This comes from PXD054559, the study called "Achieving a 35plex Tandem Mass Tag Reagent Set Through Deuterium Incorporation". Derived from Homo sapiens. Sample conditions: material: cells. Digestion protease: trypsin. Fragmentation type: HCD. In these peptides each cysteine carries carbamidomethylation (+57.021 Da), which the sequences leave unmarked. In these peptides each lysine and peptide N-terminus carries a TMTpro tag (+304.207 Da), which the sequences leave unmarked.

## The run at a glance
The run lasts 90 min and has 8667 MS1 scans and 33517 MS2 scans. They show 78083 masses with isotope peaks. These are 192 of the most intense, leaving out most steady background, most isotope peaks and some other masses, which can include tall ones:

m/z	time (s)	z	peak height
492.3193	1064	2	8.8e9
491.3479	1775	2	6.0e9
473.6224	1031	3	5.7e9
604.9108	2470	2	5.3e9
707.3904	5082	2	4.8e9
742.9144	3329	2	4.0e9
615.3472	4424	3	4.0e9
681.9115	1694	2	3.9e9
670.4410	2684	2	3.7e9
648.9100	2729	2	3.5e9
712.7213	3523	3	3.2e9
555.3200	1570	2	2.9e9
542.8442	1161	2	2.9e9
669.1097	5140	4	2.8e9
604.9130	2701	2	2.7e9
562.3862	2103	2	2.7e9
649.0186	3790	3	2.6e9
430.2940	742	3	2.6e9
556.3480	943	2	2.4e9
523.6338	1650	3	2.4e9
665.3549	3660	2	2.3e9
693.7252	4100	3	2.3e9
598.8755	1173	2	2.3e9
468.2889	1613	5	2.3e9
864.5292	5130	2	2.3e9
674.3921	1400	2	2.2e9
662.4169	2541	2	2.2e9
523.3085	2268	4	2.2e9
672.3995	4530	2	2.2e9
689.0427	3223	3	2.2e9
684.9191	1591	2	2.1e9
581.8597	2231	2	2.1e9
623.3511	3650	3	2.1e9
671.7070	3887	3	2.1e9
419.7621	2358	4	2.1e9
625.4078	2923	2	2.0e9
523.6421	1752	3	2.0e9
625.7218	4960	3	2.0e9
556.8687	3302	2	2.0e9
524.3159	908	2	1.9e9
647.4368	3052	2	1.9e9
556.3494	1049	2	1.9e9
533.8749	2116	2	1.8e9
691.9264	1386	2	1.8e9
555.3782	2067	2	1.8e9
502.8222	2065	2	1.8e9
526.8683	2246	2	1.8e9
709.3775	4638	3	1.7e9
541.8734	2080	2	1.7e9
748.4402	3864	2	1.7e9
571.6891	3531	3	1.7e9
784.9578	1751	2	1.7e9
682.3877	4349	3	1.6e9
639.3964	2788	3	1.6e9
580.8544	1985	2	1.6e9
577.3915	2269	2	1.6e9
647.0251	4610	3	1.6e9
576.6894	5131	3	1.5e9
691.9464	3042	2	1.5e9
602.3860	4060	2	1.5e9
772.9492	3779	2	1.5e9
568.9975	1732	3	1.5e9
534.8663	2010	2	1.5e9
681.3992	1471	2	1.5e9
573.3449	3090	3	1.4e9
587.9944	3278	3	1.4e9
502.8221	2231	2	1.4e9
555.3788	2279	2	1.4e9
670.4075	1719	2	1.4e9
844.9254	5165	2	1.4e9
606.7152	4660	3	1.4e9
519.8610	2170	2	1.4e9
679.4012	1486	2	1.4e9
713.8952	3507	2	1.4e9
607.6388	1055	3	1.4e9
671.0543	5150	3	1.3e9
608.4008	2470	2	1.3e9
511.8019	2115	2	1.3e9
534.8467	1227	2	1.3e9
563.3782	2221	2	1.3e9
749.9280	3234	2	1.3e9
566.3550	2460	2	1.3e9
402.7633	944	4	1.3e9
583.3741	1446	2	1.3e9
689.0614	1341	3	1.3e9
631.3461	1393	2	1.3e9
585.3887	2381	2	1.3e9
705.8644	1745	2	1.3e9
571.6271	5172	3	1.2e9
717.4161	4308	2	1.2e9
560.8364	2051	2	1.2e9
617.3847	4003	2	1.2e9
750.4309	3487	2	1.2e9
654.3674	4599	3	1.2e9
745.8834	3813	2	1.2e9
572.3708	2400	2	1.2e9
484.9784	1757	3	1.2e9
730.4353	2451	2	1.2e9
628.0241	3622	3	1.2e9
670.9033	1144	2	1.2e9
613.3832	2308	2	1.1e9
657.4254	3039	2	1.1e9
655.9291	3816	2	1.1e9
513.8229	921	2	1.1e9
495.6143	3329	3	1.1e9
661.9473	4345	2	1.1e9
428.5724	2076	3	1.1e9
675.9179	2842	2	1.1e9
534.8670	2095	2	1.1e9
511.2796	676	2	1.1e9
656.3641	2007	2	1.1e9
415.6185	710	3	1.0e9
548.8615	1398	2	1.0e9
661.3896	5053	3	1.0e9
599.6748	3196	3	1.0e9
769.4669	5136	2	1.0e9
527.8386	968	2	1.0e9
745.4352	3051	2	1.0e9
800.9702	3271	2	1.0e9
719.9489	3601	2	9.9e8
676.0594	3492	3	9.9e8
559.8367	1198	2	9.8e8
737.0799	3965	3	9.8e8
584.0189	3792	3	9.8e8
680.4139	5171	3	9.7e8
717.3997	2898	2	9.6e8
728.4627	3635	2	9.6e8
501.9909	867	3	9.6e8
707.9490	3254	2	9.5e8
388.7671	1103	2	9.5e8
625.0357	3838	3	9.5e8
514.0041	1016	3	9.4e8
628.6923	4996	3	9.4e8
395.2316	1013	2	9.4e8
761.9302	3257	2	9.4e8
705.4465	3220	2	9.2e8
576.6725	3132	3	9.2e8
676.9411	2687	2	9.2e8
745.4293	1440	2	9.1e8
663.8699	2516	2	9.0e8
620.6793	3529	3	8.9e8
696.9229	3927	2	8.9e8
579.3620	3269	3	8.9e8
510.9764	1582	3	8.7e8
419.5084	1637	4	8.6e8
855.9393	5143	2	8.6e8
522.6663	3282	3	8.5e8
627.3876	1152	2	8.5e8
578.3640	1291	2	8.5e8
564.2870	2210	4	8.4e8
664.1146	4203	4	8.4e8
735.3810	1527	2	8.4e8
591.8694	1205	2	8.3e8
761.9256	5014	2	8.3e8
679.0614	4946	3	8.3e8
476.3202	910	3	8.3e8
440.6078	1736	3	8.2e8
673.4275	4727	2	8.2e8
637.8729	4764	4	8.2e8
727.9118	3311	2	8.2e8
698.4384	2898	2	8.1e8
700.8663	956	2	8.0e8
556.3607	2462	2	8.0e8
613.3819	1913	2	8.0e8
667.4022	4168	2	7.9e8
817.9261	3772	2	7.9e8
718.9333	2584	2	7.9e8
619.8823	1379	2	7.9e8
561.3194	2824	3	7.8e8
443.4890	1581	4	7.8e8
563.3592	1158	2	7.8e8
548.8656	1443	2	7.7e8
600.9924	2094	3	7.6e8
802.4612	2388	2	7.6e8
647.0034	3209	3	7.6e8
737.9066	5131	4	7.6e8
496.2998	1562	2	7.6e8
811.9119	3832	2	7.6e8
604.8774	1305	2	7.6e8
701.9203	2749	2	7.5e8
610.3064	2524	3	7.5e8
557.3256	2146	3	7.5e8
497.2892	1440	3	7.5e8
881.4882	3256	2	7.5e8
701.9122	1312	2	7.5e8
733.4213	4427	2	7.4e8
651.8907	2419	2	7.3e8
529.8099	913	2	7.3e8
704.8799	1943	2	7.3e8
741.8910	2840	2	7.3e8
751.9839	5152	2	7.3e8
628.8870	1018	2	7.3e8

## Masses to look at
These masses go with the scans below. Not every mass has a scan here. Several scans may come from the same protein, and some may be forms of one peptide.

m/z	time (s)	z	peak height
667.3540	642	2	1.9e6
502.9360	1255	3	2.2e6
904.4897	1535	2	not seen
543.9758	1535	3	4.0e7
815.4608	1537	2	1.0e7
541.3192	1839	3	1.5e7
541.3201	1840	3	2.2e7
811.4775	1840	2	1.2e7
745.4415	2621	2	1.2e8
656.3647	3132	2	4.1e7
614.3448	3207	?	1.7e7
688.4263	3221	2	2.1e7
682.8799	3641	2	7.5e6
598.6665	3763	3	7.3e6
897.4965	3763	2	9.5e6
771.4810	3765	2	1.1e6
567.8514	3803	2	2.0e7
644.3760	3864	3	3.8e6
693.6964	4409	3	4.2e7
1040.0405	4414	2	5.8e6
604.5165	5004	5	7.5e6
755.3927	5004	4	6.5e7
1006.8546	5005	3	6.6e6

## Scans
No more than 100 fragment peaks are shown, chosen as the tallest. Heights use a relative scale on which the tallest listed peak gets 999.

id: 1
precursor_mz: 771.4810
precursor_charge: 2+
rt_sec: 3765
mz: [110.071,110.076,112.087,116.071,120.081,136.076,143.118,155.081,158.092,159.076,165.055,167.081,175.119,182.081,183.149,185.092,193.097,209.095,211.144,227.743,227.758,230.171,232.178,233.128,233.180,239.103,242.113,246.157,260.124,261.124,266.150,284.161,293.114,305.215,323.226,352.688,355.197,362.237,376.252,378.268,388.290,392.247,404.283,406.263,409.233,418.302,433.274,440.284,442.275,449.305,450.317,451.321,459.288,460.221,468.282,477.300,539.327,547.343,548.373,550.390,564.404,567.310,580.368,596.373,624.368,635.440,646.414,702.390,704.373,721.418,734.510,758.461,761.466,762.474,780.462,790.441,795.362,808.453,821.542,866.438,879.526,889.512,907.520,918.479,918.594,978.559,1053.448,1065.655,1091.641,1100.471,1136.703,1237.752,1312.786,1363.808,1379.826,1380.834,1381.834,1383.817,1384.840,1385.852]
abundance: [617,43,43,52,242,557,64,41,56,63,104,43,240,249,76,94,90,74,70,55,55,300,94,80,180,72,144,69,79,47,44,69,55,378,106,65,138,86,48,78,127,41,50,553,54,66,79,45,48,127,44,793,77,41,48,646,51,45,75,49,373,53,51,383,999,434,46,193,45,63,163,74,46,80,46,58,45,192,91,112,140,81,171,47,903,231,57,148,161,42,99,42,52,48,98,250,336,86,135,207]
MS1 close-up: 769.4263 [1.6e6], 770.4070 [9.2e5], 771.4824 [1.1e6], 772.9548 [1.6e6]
Interpretation: TAFPSVALK, high, 99%
Protein: Zinc finger protein 518B (ZNF518B, Q9C0D4)
Peak annotations:
m/z 451.321: y(1)
m/z 564.404: y(2)
m/z 635.440: y(3)
m/z 734.510: y(4)
m/z 821.542: y(5)
m/z 918.594: y(6)
m/z 1065.655: y(7)
m/z 1136.703: y(8)
m/z 406.263: b(1)
m/z 477.300: b(2)
m/z 624.368: b(3)
m/z 721.418: b(4)
m/z 808.453: b(5)
m/z 907.520: b(6)
m/z 978.559: b(7)
m/z 1091.641: b(8)
m/z 459.288: b(2)-H2O
m/z 790.441: b(5)-H2O
m/z 889.512: b(6)-H2O
m/z 378.268: a(1)
m/z 449.305: a(2)
m/z 596.373: a(3)
m/z 780.462: a(5)
m/z 879.526: a(6)
m/z 762.474: p-H2O(2+)
m/z 167.081: internal PS-H2O
m/z 185.092: internal PS
m/z 266.150: internal PSV-H2O
m/z 284.161: internal PSV
m/z 355.197: internal PSVA
m/z 468.282: internal PSVAL
m/z 120.081: imm F
m/z 305.215: whole tag

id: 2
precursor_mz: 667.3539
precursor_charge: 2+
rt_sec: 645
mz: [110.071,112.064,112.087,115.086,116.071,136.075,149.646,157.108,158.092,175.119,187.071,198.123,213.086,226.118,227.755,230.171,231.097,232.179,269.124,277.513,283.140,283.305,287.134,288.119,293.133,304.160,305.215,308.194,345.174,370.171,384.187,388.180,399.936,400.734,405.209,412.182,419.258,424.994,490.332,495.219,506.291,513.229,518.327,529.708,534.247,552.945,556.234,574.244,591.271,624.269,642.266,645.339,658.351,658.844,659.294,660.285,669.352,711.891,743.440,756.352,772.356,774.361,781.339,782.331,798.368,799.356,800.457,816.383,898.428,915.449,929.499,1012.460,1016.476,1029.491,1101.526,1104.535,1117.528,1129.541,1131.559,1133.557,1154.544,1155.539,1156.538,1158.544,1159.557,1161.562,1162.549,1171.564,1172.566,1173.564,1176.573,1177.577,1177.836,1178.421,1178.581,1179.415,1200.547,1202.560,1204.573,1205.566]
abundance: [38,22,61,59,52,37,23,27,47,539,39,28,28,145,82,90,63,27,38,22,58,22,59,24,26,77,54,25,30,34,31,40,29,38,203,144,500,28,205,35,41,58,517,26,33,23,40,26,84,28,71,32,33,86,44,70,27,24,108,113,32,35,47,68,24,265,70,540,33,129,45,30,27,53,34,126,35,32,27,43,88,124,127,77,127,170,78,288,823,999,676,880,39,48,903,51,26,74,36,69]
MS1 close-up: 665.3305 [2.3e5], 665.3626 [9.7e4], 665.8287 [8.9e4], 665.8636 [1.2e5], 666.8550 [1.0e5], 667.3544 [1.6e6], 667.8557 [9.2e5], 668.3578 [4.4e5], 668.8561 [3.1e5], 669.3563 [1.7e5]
Interpretation: NVPQGETER, high, 99%
Protein: E3 ubiquitin-protein ligase RBBP6 (RBBP6, Q7Z6E9)
Peak annotations:
m/z 175.119: y(1)
m/z 304.160: y(2)
m/z 405.209: y(3)
m/z 534.247: y(4)
m/z 591.271: y(5)
m/z 816.383: y(7)
m/z 915.449: y(8)
m/z 419.258: b(1)
m/z 518.327: b(2)
m/z 743.440: b(4)
m/z 800.457: b(5)
m/z 929.499: b(6)
m/z 157.108: y(1)-H2O
m/z 158.092: y(1)-NH3
m/z 287.134: y(2)-NH3
m/z 388.180: y(3)-NH3
m/z 574.244: y(5)-NH3
m/z 798.368: y(7)-H2O
m/z 799.356: y(7)-NH3
m/z 898.428: y(8)-NH3
m/z 490.332: a(2)
m/z 658.351: p-H2O(2+)
m/z 658.844: p-NH3(2+)
m/z 283.140: internal PQG
m/z 288.119: internal GET
m/z 412.182: internal PQGE
m/z 513.229: internal PQGET
m/z 112.087: imm R-NH3
m/z 305.215: whole tag

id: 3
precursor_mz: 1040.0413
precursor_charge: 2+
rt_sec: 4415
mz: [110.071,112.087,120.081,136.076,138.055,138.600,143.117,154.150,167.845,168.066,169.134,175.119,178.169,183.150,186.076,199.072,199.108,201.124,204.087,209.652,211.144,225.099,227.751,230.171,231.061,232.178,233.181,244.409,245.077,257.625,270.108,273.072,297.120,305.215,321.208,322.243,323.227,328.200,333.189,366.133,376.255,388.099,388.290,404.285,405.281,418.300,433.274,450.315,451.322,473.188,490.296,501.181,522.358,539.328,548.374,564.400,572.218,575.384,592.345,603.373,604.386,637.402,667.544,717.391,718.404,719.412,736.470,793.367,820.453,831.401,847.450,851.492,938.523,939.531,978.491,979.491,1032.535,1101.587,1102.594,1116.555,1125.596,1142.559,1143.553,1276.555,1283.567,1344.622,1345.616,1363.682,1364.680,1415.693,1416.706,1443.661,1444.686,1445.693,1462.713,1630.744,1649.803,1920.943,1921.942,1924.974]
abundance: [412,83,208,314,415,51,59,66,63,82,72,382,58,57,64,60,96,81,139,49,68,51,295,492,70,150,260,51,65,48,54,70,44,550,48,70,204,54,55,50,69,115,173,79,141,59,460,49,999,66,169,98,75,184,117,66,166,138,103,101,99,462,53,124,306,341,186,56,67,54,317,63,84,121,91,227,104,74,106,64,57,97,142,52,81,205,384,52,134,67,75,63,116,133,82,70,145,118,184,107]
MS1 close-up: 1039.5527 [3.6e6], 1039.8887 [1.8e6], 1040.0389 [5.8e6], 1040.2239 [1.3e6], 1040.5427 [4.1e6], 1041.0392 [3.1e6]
Interpretation: QGLDEMYSDVWK, high, 99%
Protein: RUN and FYVE domain-containing protein 1 (RUFY1, Q96T51)
Peak annotations:
m/z 451.322: y(1)
m/z 637.402: y(2)
m/z 736.470: y(3)
m/z 851.492: y(4)
m/z 938.523: y(5)
m/z 1101.587: y(6)
m/z 433.274: b(1)
m/z 490.296: b(2)
m/z 603.373: b(3)
m/z 718.404: b(4)
m/z 847.450: b(5)
m/z 978.491: b(6)
m/z 405.281: a(1)
m/z 575.384: a(3)
m/z 366.133: internal YSD
m/z 136.076: imm Y
m/z 305.215: whole tag

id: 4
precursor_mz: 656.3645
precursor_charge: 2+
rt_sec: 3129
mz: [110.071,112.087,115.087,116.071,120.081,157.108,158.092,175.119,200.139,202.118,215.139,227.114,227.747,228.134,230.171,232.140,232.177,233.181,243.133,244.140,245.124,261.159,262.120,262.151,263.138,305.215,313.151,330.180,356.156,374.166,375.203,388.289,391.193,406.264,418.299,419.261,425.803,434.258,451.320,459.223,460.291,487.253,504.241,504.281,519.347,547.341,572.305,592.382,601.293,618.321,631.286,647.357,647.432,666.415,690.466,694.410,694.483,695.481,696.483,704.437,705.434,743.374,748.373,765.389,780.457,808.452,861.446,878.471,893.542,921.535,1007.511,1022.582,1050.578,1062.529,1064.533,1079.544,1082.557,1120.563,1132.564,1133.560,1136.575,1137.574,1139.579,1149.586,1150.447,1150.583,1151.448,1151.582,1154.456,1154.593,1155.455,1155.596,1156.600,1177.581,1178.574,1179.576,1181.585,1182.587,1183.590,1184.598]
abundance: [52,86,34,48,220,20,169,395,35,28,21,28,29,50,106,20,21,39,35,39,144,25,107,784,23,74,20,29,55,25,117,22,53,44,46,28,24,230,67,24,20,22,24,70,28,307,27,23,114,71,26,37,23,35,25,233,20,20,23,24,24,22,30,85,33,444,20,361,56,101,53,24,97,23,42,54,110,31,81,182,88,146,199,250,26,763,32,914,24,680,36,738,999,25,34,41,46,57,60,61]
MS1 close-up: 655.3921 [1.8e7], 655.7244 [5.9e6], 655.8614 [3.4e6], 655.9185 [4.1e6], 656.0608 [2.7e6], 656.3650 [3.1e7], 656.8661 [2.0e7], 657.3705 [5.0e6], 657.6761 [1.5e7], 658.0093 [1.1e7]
Interpretation: ELFNLESR, high, 99%
Protein: Protein Mis18-alpha (MIS18A, Q9NYP9)
Peak annotations:
m/z 175.119: y(1)
m/z 262.151: y(2)
m/z 391.193: y(3)
m/z 504.281: y(4)
m/z 618.321: y(5)
m/z 765.389: y(6)
m/z 878.471: y(7)
m/z 434.258: b(1)
m/z 547.341: b(2)
m/z 694.410: b(3)
m/z 808.452: b(4)
m/z 921.535: b(5)
m/z 1050.578: b(6)
m/z 157.108: y(1)-H2O
m/z 158.092: y(1)-NH3
m/z 244.140: y(2)-H2O
m/z 245.124: y(2)-NH3
m/z 374.166: y(3)-NH3
m/z 487.253: y(4)-NH3
m/z 601.293: y(5)-NH3
m/z 861.446: y(7)-NH3
m/z 406.264: a(1)
m/z 519.347: a(2)
m/z 666.415: a(3)
m/z 780.457: a(4)
m/z 893.542: a(5)
m/z 1022.582: a(6)
m/z 647.357: p-H2O(2+)
m/z 375.203: internal LFN
m/z 112.087: imm R-NH3
m/z 120.081: imm F
m/z 305.215: whole tag

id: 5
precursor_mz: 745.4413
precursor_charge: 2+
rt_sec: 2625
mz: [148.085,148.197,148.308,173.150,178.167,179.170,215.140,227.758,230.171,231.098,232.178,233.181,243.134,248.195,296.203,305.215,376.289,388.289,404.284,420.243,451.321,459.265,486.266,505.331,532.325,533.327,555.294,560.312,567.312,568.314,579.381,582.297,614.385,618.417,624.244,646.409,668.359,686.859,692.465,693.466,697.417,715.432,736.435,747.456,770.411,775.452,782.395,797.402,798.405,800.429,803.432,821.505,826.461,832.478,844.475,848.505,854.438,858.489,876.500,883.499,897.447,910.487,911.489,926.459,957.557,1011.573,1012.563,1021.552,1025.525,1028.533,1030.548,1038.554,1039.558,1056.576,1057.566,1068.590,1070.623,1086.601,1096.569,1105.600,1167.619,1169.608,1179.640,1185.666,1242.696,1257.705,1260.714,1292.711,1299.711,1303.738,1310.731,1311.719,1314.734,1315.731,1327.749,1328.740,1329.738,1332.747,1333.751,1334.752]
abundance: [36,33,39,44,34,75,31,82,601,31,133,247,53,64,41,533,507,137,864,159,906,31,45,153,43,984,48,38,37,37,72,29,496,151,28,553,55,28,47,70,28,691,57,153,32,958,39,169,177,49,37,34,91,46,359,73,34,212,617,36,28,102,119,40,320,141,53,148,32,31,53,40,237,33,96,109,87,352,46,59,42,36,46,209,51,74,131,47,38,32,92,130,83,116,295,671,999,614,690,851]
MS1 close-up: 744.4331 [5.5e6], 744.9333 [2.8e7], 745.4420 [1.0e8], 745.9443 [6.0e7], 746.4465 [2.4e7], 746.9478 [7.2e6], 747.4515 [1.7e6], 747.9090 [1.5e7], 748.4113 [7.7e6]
Interpretation: VELETYK, high, 99%
Protein: RUN and FYVE domain-containing protein 1 (RUFY1, Q96T51)
Peak annotations:
m/z 451.321: y(1)
m/z 614.385: y(2)
m/z 715.432: y(3)
m/z 844.475: y(4)
m/z 957.557: y(5)
m/z 1086.601: y(6)
m/z 404.284: b(1)
m/z 533.327: b(2)
m/z 646.409: b(3)
m/z 775.452: b(4)
m/z 876.500: b(5)
m/z 1039.558: b(6)
m/z 697.417: y(3)-H2O
m/z 826.461: y(4)-H2O
m/z 1068.590: y(6)-H2O
m/z 858.489: b(5)-H2O
m/z 1021.552: b(6)-H2O
m/z 376.289: a(1)
m/z 505.331: a(2)
m/z 618.417: a(3)
m/z 747.456: a(4)
m/z 848.505: a(5)
m/z 1011.573: a(6)
m/z 736.435: p-H2O(2+)
m/z 215.140: internal EL-CO
m/z 231.098: internal ET
m/z 243.134: internal EL
m/z 305.215: whole tag

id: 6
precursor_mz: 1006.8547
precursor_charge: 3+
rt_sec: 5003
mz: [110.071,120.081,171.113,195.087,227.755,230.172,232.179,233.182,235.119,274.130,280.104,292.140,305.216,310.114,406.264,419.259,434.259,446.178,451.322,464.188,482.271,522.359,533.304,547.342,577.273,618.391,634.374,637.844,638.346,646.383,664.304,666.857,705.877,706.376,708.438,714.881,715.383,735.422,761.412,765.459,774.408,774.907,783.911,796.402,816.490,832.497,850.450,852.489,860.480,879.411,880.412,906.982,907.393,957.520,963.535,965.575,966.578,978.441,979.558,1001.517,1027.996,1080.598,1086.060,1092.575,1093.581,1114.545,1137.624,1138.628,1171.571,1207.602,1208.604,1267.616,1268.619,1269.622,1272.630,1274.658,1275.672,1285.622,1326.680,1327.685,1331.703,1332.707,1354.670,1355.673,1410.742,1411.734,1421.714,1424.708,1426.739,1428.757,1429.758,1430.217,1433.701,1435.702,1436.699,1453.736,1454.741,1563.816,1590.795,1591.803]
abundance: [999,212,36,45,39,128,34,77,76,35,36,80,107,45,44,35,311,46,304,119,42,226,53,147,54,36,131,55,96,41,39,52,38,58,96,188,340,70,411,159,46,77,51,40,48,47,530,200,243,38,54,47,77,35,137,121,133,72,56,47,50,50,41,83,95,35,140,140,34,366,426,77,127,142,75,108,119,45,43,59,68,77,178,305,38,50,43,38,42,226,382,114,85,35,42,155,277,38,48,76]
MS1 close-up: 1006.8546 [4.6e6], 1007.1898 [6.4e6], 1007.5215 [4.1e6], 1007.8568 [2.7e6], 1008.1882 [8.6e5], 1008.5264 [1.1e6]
Interpretation: ELSTDIEDFVHPGHGDLSGWAK, high, 99%
Protein: Uracil-DNA glycosylase (UNG, P13051)
Peak annotations:
m/z 451.322: y(1)
m/z 522.359: y(2)
m/z 708.438: y(3)
m/z 765.459: y(4)
m/z 852.489: y(5)
m/z 965.575: y(6)
m/z 1080.598: y(7)
m/z 1137.624: y(8)
m/z 637.844: y(9)(2+)
m/z 1331.703: y(10)
m/z 1428.757: y(11)
m/z 714.881: y(11)(2+)
m/z 434.259: b(1)
m/z 547.342: b(2)
m/z 634.374: b(3)
m/z 735.422: b(4)
m/z 850.450: b(5)
m/z 963.535: b(6)
m/z 1092.575: b(7)
m/z 1207.602: b(8)
m/z 1354.670: b(9)
m/z 1453.736: b(10)
m/z 1590.795: b(11)
m/z 1410.742: y(11)-H2O
m/z 1411.734: y(11)-NH3
m/z 705.877: y(11)-H2O(2+)
m/z 774.408: y(12)-H2O(2+)
m/z 406.264: a(1)
m/z 1326.680: a(9)
m/z 195.087: internal GH
m/z 235.119: internal HP
m/z 292.140: internal HPG
m/z 310.114: internal HGD
m/z 464.188: internal PGHGD
m/z 577.273: internal PGHGDL
m/z 110.071: imm H
m/z 120.081: imm F
m/z 305.216: whole tag
m/z 706.376: y(11)-H2O(2+) isotope
m/z 774.907: y(12)-H2O(2+) isotope
m/z 966.578: y(6) isotope
m/z 1093.581: b(7) isotope
m/z 1138.628: y(8) isotope
m/z 1208.604: b(8) isotope
m/z 1327.685: a(9) isotope
m/z 1332.707: y(10) isotope
m/z 1429.758: y(11) isotope
m/z 1591.803: b(11) isotope

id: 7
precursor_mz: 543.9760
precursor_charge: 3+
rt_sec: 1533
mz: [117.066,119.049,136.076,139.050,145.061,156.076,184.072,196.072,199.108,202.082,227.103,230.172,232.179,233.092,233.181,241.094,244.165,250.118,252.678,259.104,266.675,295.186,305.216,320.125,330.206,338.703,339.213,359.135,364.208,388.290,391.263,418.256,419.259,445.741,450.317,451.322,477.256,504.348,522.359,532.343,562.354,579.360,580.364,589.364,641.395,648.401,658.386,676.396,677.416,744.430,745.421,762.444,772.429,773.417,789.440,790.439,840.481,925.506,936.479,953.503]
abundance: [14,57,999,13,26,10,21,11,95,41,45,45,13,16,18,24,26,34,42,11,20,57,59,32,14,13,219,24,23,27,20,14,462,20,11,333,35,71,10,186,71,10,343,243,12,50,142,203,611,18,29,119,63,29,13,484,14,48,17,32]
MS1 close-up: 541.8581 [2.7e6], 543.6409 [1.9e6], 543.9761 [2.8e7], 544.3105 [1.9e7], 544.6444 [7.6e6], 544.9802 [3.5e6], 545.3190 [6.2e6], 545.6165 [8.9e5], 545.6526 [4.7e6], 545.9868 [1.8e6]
Interpretation: NIGSNYPEK, high, 99%
Protein: E3 ubiquitin-protein ligase RBBP6 (RBBP6, Q7Z6E9)
Peak annotations:
m/z 451.322: y(1)
m/z 580.364: y(2)
m/z 677.416: y(3)
m/z 339.213: y(3)(2+)
m/z 840.481: y(4)
m/z 419.259: b(1)
m/z 532.343: b(2)
m/z 589.364: b(3)
m/z 676.396: b(4)
m/z 790.439: b(5)
m/z 953.503: b(6)
m/z 562.354: y(2)-H2O
m/z 330.206: y(3)-H2O(2+)
m/z 658.386: b(4)-H2O
m/z 772.429: b(5)-H2O
m/z 773.417: b(5)-NH3
m/z 936.479: b(6)-NH3
m/z 391.263: a(1)
m/z 504.348: a(2)
m/z 648.401: a(4)
m/z 762.444: a(5)
m/z 925.506: a(6)
m/z 117.066: internal GS-CO
m/z 145.061: internal GS
m/z 184.072: internal SN-H2O
m/z 199.108: internal PE-CO
m/z 202.082: internal SN
m/z 227.103: internal PE
m/z 241.094: internal GSN-H2O
m/z 259.104: internal GSN
m/z 136.076: imm Y
m/z 305.216: whole tag

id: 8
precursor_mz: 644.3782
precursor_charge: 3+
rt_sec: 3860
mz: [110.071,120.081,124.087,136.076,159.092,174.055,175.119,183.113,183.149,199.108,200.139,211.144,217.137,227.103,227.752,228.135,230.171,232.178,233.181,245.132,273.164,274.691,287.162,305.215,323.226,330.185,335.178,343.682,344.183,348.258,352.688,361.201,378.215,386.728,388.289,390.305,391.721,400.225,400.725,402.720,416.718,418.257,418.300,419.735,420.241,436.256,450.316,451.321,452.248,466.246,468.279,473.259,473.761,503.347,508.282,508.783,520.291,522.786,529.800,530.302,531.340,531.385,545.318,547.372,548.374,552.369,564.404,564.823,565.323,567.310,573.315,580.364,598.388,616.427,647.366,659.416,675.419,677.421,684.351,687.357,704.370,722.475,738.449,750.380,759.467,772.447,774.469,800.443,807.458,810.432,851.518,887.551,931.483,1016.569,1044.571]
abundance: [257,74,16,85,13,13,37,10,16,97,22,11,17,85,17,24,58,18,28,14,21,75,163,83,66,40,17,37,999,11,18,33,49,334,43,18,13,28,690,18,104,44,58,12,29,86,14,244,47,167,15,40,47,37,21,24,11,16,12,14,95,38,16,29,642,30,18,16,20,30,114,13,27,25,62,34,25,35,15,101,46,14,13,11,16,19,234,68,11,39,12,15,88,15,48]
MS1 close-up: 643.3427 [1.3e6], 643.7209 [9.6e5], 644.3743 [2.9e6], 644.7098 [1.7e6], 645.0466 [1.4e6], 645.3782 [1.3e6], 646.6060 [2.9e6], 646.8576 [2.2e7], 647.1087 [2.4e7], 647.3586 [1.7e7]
Interpretation: MHNIMLLPEPK, high, 99%
Protein: Zinc finger protein 518B (ZNF518B, Q9C0D4)
Peak annotations:
m/z 451.321: y(1)
m/z 548.374: y(2)
m/z 274.691: y(2)(2+)
m/z 677.421: y(3)
m/z 774.469: y(4)
m/z 887.551: y(5)
m/z 436.256: b(1)
m/z 573.315: b(2)
m/z 287.162: b(2)(2+)
m/z 687.357: b(3)
m/z 344.183: b(3)(2+)
m/z 800.443: b(4)
m/z 400.725: b(4)(2+)
m/z 931.483: b(5)
m/z 466.246: b(5)(2+)
m/z 1044.571: b(6)
m/z 522.786: b(6)(2+)
m/z 335.178: b(3)-H2O(2+)
m/z 391.721: b(4)-H2O(2+)
m/z 545.318: a(2)
m/z 772.447: a(4)
m/z 1016.569: a(6)
m/z 183.149: internal LP-CO
m/z 199.108: internal PE-CO
m/z 200.139: internal NI-CO
m/z 211.144: internal LP
m/z 217.137: internal IM-CO
m/z 227.103: internal PE
m/z 228.135: internal NI
m/z 245.132: internal IM
m/z 110.071: imm H
m/z 305.215: whole tag

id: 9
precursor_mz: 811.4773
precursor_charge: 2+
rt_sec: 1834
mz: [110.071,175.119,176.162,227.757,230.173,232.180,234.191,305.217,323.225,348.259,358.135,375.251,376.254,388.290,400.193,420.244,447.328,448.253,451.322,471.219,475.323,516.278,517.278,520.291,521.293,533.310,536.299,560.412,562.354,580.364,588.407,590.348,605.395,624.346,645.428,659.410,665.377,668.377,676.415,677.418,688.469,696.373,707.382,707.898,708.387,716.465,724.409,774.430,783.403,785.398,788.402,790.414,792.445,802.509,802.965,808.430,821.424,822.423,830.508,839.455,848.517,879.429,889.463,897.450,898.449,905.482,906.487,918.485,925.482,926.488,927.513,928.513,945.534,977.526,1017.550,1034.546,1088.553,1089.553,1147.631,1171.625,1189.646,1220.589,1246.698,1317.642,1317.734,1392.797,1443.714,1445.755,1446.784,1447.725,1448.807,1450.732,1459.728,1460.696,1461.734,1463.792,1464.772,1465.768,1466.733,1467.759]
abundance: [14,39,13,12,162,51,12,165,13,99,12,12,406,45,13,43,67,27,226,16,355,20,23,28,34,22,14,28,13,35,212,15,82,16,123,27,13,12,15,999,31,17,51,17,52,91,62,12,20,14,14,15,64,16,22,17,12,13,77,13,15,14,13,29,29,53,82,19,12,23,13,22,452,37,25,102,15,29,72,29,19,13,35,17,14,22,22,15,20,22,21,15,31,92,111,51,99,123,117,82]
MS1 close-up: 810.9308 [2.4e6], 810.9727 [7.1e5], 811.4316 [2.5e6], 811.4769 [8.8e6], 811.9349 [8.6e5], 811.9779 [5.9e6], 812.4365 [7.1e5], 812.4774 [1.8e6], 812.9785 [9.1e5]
Interpretation: AVLGANDPEK, high, 99%
Protein: Sterol-4-alpha-carboxylate 3-dehydrogenase, decarboxylating (NSDHL, Q15738)
Peak annotations:
m/z 451.322: y(1)
m/z 580.364: y(2)
m/z 677.418: y(3)
m/z 792.445: y(4)
m/z 906.487: y(5)
m/z 977.526: y(6)
m/z 1034.546: y(7)
m/z 1147.631: y(8)
m/z 1246.698: y(9)
m/z 376.254: b(1)
m/z 475.323: b(2)
m/z 588.407: b(3)
m/z 645.428: b(4)
m/z 716.465: b(5)
m/z 830.508: b(6)
m/z 945.534: b(7)
m/z 1171.625: b(9)
m/z 562.354: y(2)-H2O
m/z 659.410: y(3)-H2O
m/z 774.430: y(4)-H2O
m/z 889.463: y(5)-NH3
m/z 928.513: b(7)-NH3
m/z 348.259: a(1)
m/z 447.328: a(2)
m/z 560.412: a(3)
m/z 688.469: a(5)
m/z 802.509: a(6)
m/z 802.965: p-NH3(2+)
m/z 358.135: internal GAND
m/z 305.217: whole tag

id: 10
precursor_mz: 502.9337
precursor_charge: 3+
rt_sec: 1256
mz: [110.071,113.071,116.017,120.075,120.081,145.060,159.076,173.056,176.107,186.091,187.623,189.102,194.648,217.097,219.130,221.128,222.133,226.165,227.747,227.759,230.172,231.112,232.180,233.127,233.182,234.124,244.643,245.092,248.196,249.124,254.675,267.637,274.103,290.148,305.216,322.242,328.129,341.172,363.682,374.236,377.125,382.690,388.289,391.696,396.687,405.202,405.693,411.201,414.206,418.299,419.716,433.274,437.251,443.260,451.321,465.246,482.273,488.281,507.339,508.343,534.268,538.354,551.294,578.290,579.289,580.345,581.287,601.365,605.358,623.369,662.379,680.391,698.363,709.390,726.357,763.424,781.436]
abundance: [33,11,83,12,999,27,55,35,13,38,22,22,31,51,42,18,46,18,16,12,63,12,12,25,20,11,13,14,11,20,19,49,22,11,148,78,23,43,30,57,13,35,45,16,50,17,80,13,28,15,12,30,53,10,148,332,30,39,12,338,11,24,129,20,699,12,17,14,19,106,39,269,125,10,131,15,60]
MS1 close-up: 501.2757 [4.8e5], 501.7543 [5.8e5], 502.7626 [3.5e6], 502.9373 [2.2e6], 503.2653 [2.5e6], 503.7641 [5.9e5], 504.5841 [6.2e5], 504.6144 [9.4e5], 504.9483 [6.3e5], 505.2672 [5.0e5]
Interpretation: CNFTGDGK, high, 99%
Protein: Arpin (ARPIN, Q7Z6K5)
Peak annotations:
m/z 451.321: y(1)
m/z 226.165: y(1)(2+)
m/z 508.343: y(2)
m/z 254.675: y(2)(2+)
m/z 623.369: y(3)
m/z 680.391: y(4)
m/z 781.436: y(5)
m/z 465.246: b(1)
m/z 579.289: b(2)
m/z 726.357: b(3)
m/z 605.358: y(3)-H2O
m/z 662.379: y(4)-H2O
m/z 763.424: y(5)-H2O
m/z 437.251: a(1)
m/z 551.294: a(2)
m/z 698.363: a(3)
m/z 145.060: internal GD-CO
m/z 159.076: internal TG
m/z 173.056: internal GD
m/z 221.128: internal FT-CO
m/z 231.112: internal FT-H2O
m/z 249.124: internal FT
m/z 274.103: internal TGD
m/z 120.081: imm F
m/z 305.216: whole tag

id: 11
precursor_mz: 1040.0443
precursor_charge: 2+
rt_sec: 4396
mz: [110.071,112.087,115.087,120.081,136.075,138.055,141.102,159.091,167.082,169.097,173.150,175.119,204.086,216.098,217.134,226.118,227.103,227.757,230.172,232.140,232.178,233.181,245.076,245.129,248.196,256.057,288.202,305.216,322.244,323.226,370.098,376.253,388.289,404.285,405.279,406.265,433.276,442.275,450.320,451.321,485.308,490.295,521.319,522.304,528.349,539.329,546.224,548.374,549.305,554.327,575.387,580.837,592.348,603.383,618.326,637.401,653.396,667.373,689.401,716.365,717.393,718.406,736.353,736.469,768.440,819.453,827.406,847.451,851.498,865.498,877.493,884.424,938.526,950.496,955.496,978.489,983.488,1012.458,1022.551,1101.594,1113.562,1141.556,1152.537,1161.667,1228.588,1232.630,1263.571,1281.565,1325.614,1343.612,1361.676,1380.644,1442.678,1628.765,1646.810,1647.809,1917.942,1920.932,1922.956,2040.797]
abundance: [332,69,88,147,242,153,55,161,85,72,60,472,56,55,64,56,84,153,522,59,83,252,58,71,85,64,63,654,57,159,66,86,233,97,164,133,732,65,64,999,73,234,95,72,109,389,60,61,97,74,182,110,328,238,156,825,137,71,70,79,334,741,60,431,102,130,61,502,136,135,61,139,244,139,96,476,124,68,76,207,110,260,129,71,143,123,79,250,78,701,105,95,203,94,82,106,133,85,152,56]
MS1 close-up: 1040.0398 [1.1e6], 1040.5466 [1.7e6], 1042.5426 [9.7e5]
Same precursor as scan 3 and at about the same time. Shared peaks include that scan's b(5), b(6), y(1), y(2), y(3), y(4), y(5) and y(6).
Interpretation: QGLDEMYSDVWK, high, 99%
Protein: RUN and FYVE domain-containing protein 1 (RUFY1, Q96T51)
Peak annotations:
m/z 451.321: y(1)
m/z 637.401: y(2)
m/z 736.469: y(3)
m/z 851.498: y(4)
m/z 938.526: y(5)
m/z 1101.594: y(6)
m/z 1232.630: y(7)
m/z 1361.676: y(8)
m/z 1646.810: y(11)
m/z 433.276: b(1)
m/z 490.295: b(2)
m/z 603.383: b(3)
m/z 718.406: b(4)
m/z 847.451: b(5)
m/z 978.489: b(6)
m/z 1141.556: b(7)
m/z 1228.588: b(8)
m/z 1343.612: b(9)
m/z 1442.678: b(10)
m/z 1628.765: b(11)
m/z 1325.614: b(9)-H2O
m/z 405.279: a(1)
m/z 575.387: a(3)
m/z 819.453: a(5)
m/z 950.496: a(6)
m/z 1113.562: a(7)
m/z 245.076: internal DE
m/z 136.075: imm Y
m/z 159.091: imm W
m/z 305.216: whole tag
m/z 1647.809: y(11) isotope

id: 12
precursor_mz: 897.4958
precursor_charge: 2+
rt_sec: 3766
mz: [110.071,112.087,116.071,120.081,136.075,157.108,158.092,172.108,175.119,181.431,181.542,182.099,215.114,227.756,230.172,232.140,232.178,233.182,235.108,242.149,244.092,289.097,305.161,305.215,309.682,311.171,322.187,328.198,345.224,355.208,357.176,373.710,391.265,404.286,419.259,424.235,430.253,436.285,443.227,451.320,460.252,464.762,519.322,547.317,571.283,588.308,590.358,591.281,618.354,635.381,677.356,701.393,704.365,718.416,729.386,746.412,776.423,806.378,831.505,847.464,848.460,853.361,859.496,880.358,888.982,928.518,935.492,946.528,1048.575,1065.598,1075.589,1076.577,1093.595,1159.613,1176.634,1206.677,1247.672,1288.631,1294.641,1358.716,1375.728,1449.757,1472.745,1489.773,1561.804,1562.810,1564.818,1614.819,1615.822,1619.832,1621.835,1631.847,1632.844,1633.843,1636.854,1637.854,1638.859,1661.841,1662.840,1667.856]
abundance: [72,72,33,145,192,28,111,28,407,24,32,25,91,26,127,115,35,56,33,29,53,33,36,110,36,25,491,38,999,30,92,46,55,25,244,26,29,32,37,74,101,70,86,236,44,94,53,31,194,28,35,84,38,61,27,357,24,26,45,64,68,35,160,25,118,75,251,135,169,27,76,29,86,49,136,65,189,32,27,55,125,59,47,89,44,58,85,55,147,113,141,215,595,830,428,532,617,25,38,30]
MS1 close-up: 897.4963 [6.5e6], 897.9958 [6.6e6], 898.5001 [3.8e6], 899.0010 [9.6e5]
Interpretation: NQAQISFIQDIGR, high, 99%
Protein: Cell cycle checkpoint protein RAD17 (RAD17, O75943)
Peak annotations:
m/z 175.119: y(1)
m/z 232.140: y(2)
m/z 345.224: y(3)
m/z 460.252: y(4)
m/z 588.308: y(5)
m/z 701.393: y(6)
m/z 848.460: y(7)
m/z 935.492: y(8)
m/z 1048.575: y(9)
m/z 1176.634: y(10)
m/z 1247.672: y(11)
m/z 1375.728: y(12)
m/z 419.259: b(1)
m/z 547.317: b(2)
m/z 618.354: b(3)
m/z 746.412: b(4)
m/z 859.496: b(5)
m/z 946.528: b(6)
m/z 1093.595: b(7)
m/z 1206.677: b(8)
m/z 1449.757: b(10)
m/z 157.108: y(1)-H2O
m/z 158.092: y(1)-NH3
m/z 215.114: y(2)-NH3
m/z 328.198: y(3)-NH3
m/z 443.227: y(4)-NH3
m/z 571.283: y(5)-NH3
m/z 1159.613: y(10)-NH3
m/z 1358.716: y(12)-NH3
m/z 729.386: b(4)-NH3
m/z 928.518: b(6)-H2O
m/z 1075.589: b(7)-H2O
m/z 1076.577: b(7)-NH3
m/z 391.265: a(1)
m/z 519.322: a(2)
m/z 590.358: a(3)
m/z 718.416: a(4)
m/z 831.505: a(5)
m/z 1065.598: a(7)
m/z 888.982: p-NH3(2+)
m/z 235.108: internal SF
m/z 242.149: internal QI
m/z 244.092: internal QD
m/z 357.176: internal IQD
m/z 112.087: imm R-NH3
m/z 120.081: imm F
m/z 305.215: whole tag

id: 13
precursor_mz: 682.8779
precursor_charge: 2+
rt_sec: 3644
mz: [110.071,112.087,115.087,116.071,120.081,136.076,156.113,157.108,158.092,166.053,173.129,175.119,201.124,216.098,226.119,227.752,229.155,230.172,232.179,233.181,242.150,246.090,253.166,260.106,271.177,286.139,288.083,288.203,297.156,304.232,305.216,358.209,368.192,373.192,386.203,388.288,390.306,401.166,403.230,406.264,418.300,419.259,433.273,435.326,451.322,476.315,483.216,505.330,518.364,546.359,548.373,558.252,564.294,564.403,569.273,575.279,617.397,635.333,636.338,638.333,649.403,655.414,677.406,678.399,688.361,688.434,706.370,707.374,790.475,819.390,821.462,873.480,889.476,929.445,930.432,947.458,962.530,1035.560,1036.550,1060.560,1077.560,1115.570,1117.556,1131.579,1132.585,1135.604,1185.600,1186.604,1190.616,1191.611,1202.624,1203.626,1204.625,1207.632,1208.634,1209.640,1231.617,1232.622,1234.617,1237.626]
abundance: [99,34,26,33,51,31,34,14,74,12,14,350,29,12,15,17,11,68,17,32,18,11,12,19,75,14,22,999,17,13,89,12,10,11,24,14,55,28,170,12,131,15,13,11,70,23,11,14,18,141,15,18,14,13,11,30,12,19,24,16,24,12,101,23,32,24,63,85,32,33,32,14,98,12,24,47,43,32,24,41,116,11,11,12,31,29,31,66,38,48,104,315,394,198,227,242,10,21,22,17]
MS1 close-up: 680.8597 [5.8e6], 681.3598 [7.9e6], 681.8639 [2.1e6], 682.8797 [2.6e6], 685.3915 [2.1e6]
Interpretation: LQMLGDDLR, high, 99%
Protein: Cell cycle checkpoint protein RAD17 (RAD17, O75943)
Peak annotations:
m/z 175.119: y(1)
m/z 288.203: y(2)
m/z 403.230: y(3)
m/z 575.279: y(5)
m/z 688.361: y(6)
m/z 819.390: y(7)
m/z 947.458: y(8)
m/z 418.300: b(1)
m/z 546.359: b(2)
m/z 677.406: b(3)
m/z 790.475: b(4)
m/z 962.530: b(6)
m/z 1077.560: b(7)
m/z 157.108: y(1)-H2O
m/z 158.092: y(1)-NH3
m/z 271.177: y(2)-NH3
m/z 386.203: y(3)-NH3
m/z 558.252: y(5)-NH3
m/z 929.445: y(8)-H2O
m/z 930.432: y(8)-NH3
m/z 390.306: a(1)
m/z 518.364: a(2)
m/z 649.403: a(3)
m/z 260.106: internal QM
m/z 286.139: internal LGD
m/z 288.083: internal GDD
m/z 373.192: internal QML
m/z 401.166: internal LGDD
m/z 112.087: imm R-NH3
m/z 305.216: whole tag

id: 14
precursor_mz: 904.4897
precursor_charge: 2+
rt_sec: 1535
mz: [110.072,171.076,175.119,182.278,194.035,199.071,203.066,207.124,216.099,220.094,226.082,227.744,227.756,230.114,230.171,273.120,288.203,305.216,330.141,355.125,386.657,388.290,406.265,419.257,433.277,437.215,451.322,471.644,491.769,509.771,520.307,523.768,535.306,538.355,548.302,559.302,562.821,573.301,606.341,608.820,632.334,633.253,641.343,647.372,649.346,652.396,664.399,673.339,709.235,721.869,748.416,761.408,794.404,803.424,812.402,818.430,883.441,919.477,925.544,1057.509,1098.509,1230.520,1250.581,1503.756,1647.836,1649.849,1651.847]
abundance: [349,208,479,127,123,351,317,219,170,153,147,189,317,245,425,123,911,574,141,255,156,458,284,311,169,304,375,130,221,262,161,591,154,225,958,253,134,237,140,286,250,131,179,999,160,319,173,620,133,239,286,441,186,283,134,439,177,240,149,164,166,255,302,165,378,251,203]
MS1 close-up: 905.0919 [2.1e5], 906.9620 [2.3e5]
Interpretation: TENFSSSVNSK, fairly high, 90%
Protein: Zinc finger protein 518B (ZNF518B, Q9C0D4)
Peak annotations:
m/z 451.322: y(1)
m/z 538.355: y(2)
m/z 652.396: y(3)
m/z 925.544: y(6)
m/z 406.265: b(1)
m/z 535.306: b(2)
m/z 649.346: b(3)
m/z 883.441: b(5)
m/z 1057.509: b(7)
m/z 305.216: whole tag

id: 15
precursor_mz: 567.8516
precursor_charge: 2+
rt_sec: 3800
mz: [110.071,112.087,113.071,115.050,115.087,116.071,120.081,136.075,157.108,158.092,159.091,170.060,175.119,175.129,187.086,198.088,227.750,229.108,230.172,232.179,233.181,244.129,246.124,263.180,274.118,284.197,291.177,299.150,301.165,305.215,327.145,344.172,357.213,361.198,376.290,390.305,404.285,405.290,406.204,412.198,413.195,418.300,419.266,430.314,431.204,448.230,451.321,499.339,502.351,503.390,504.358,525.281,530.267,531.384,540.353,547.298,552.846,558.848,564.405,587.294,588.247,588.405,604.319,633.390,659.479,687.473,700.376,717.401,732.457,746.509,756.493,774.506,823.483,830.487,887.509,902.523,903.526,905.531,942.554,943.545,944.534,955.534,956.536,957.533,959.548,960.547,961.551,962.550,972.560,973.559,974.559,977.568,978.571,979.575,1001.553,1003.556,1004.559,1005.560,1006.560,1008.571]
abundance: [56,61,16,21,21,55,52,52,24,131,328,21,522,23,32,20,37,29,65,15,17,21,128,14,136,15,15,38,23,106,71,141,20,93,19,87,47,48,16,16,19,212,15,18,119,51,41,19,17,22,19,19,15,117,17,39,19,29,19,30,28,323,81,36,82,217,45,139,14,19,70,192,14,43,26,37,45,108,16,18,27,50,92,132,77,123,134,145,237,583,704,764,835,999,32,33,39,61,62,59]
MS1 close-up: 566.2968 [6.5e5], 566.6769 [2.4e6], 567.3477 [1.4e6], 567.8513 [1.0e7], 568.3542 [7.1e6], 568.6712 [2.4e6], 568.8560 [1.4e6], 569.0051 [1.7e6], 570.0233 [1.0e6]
Interpretation: LLGVSWR, high, 99%
Protein: Testis-expressed protein 10 (TEX10, Q9NXF1)
Peak annotations:
m/z 175.119: y(1)
m/z 361.198: y(2)
m/z 448.230: y(3)
m/z 547.298: y(4)
m/z 604.319: y(5)
m/z 717.401: y(6)
m/z 418.300: b(1)
m/z 531.384: b(2)
m/z 588.405: b(3)
m/z 687.473: b(4)
m/z 774.506: b(5)
m/z 157.108: y(1)-H2O
m/z 158.092: y(1)-NH3
m/z 344.172: y(2)-NH3
m/z 431.204: y(3)-NH3
m/z 530.267: y(4)-NH3
m/z 587.294: y(5)-NH3
m/z 700.376: y(6)-NH3
m/z 756.493: b(5)-H2O
m/z 390.305: a(1)
m/z 503.390: a(2)
m/z 659.479: a(4)
m/z 746.509: a(5)
m/z 558.848: p-H2O(2+)
m/z 244.129: internal GVS
m/z 357.213: internal LGVS
m/z 112.087: imm R-NH3
m/z 159.091: imm W
m/z 305.215: whole tag

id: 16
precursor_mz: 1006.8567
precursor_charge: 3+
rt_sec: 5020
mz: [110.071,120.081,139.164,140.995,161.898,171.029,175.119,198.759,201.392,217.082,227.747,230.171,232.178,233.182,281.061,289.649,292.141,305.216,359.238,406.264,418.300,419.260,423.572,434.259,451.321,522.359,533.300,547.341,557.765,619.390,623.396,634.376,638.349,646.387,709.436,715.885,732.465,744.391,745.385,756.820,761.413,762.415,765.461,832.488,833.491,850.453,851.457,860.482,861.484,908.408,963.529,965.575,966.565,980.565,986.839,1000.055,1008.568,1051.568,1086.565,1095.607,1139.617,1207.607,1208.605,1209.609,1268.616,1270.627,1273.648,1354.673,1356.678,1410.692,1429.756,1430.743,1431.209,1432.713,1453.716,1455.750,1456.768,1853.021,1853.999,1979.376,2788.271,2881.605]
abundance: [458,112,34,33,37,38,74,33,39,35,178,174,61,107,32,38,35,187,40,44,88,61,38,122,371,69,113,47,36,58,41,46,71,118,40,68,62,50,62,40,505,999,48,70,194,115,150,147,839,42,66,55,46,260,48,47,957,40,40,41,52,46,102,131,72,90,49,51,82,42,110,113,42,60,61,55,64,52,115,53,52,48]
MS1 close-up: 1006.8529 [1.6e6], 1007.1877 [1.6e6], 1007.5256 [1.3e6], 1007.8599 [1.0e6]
The same precursor as scan 6 and at about the same time. Shared peaks include scan 6's b(5), b(6), b(8), b(9), y(1), y(2), y(4) and y(6).
Interpretation: ELSTDIEDFVHPGHGDLSGWAK, high, 99%
Protein: Uracil-DNA glycosylase (UNG, P13051)
Peak annotations:
m/z 451.321: y(1)
m/z 522.359: y(2)
m/z 765.461: y(4)
m/z 965.575: y(6)
m/z 434.259: b(1)
m/z 547.341: b(2)
m/z 634.376: b(3)
m/z 850.453: b(5)
m/z 963.529: b(6)
m/z 1207.607: b(8)
m/z 1354.673: b(9)
m/z 406.264: a(1)
m/z 110.071: imm H
m/z 120.081: imm F
m/z 305.216: whole tag

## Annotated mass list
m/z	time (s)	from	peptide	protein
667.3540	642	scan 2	NVPQGETER	RBBP6
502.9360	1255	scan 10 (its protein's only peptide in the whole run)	CNFTGDGK	ARPIN (rests on one peptide)
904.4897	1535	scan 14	TENFSSSVNSK	ZNF518B
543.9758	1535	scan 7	NIGSNYPEK	RBBP6
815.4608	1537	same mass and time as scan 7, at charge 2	NIGSNYPEK	RBBP6
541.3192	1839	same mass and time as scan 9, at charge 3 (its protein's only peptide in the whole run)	AVLGANDPEK	NSDHL (rests on one peptide)
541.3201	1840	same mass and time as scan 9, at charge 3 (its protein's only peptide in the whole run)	AVLGANDPEK	NSDHL (rests on one peptide)
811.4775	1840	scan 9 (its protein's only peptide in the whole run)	AVLGANDPEK	NSDHL (rests on one peptide)
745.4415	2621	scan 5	VELETYK	RUFY1
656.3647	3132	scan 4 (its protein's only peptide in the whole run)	ELFNLESR	MIS18A (rests on one peptide)
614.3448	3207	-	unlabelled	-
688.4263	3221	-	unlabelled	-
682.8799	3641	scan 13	LQMLGDDLR	RAD17
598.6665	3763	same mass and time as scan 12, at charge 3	NQAQISFIQDIGR	RAD17
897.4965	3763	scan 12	NQAQISFIQDIGR	RAD17
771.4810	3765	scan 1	TAFPSVALK	ZNF518B
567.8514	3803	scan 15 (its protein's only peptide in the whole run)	LLGVSWR	TEX10 (rests on one peptide)
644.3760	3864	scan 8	MHNIMLLPEPK	ZNF518B
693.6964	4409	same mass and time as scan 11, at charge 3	QGLDEMYSDVWK	RUFY1
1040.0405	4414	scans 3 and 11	QGLDEMYSDVWK	RUFY1
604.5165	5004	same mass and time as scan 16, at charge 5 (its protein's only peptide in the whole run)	ELSTDIEDFVHPGHGDLSGWAK	UNG (rests on one peptide)
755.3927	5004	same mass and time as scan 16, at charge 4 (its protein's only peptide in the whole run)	ELSTDIEDFVHPGHGDLSGWAK	UNG (rests on one peptide)
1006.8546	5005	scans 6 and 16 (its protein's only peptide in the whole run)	ELSTDIEDFVHPGHGDLSGWAK	UNG (rests on one peptide)

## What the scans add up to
- Scans 1, 8 and 14: 3 peptides of Zinc finger protein 518B (ZNF518B, Q9C0D4). These scans cover residues 114-124, 272-282 and 474-482 of its 1074 residues.
- Scans 2 and 7: 2 peptides of E3 ubiquitin-protein ligase RBBP6 (RBBP6, Q7Z6E9). These scans cover residues 785-793 and 893-901 of its 1792 residues.
- Scans 3, 5 and 11: 2 peptides of RUN and FYVE domain-containing protein 1 (RUFY1, Q96T51). These scans cover residues 384-390 and 394-405 of its 708 residues.
- Scans 12 and 13: 2 peptides of Cell cycle checkpoint protein RAD17 (RAD17, O75943). These scans cover residues 209-217 and 574-586 of its 681 residues.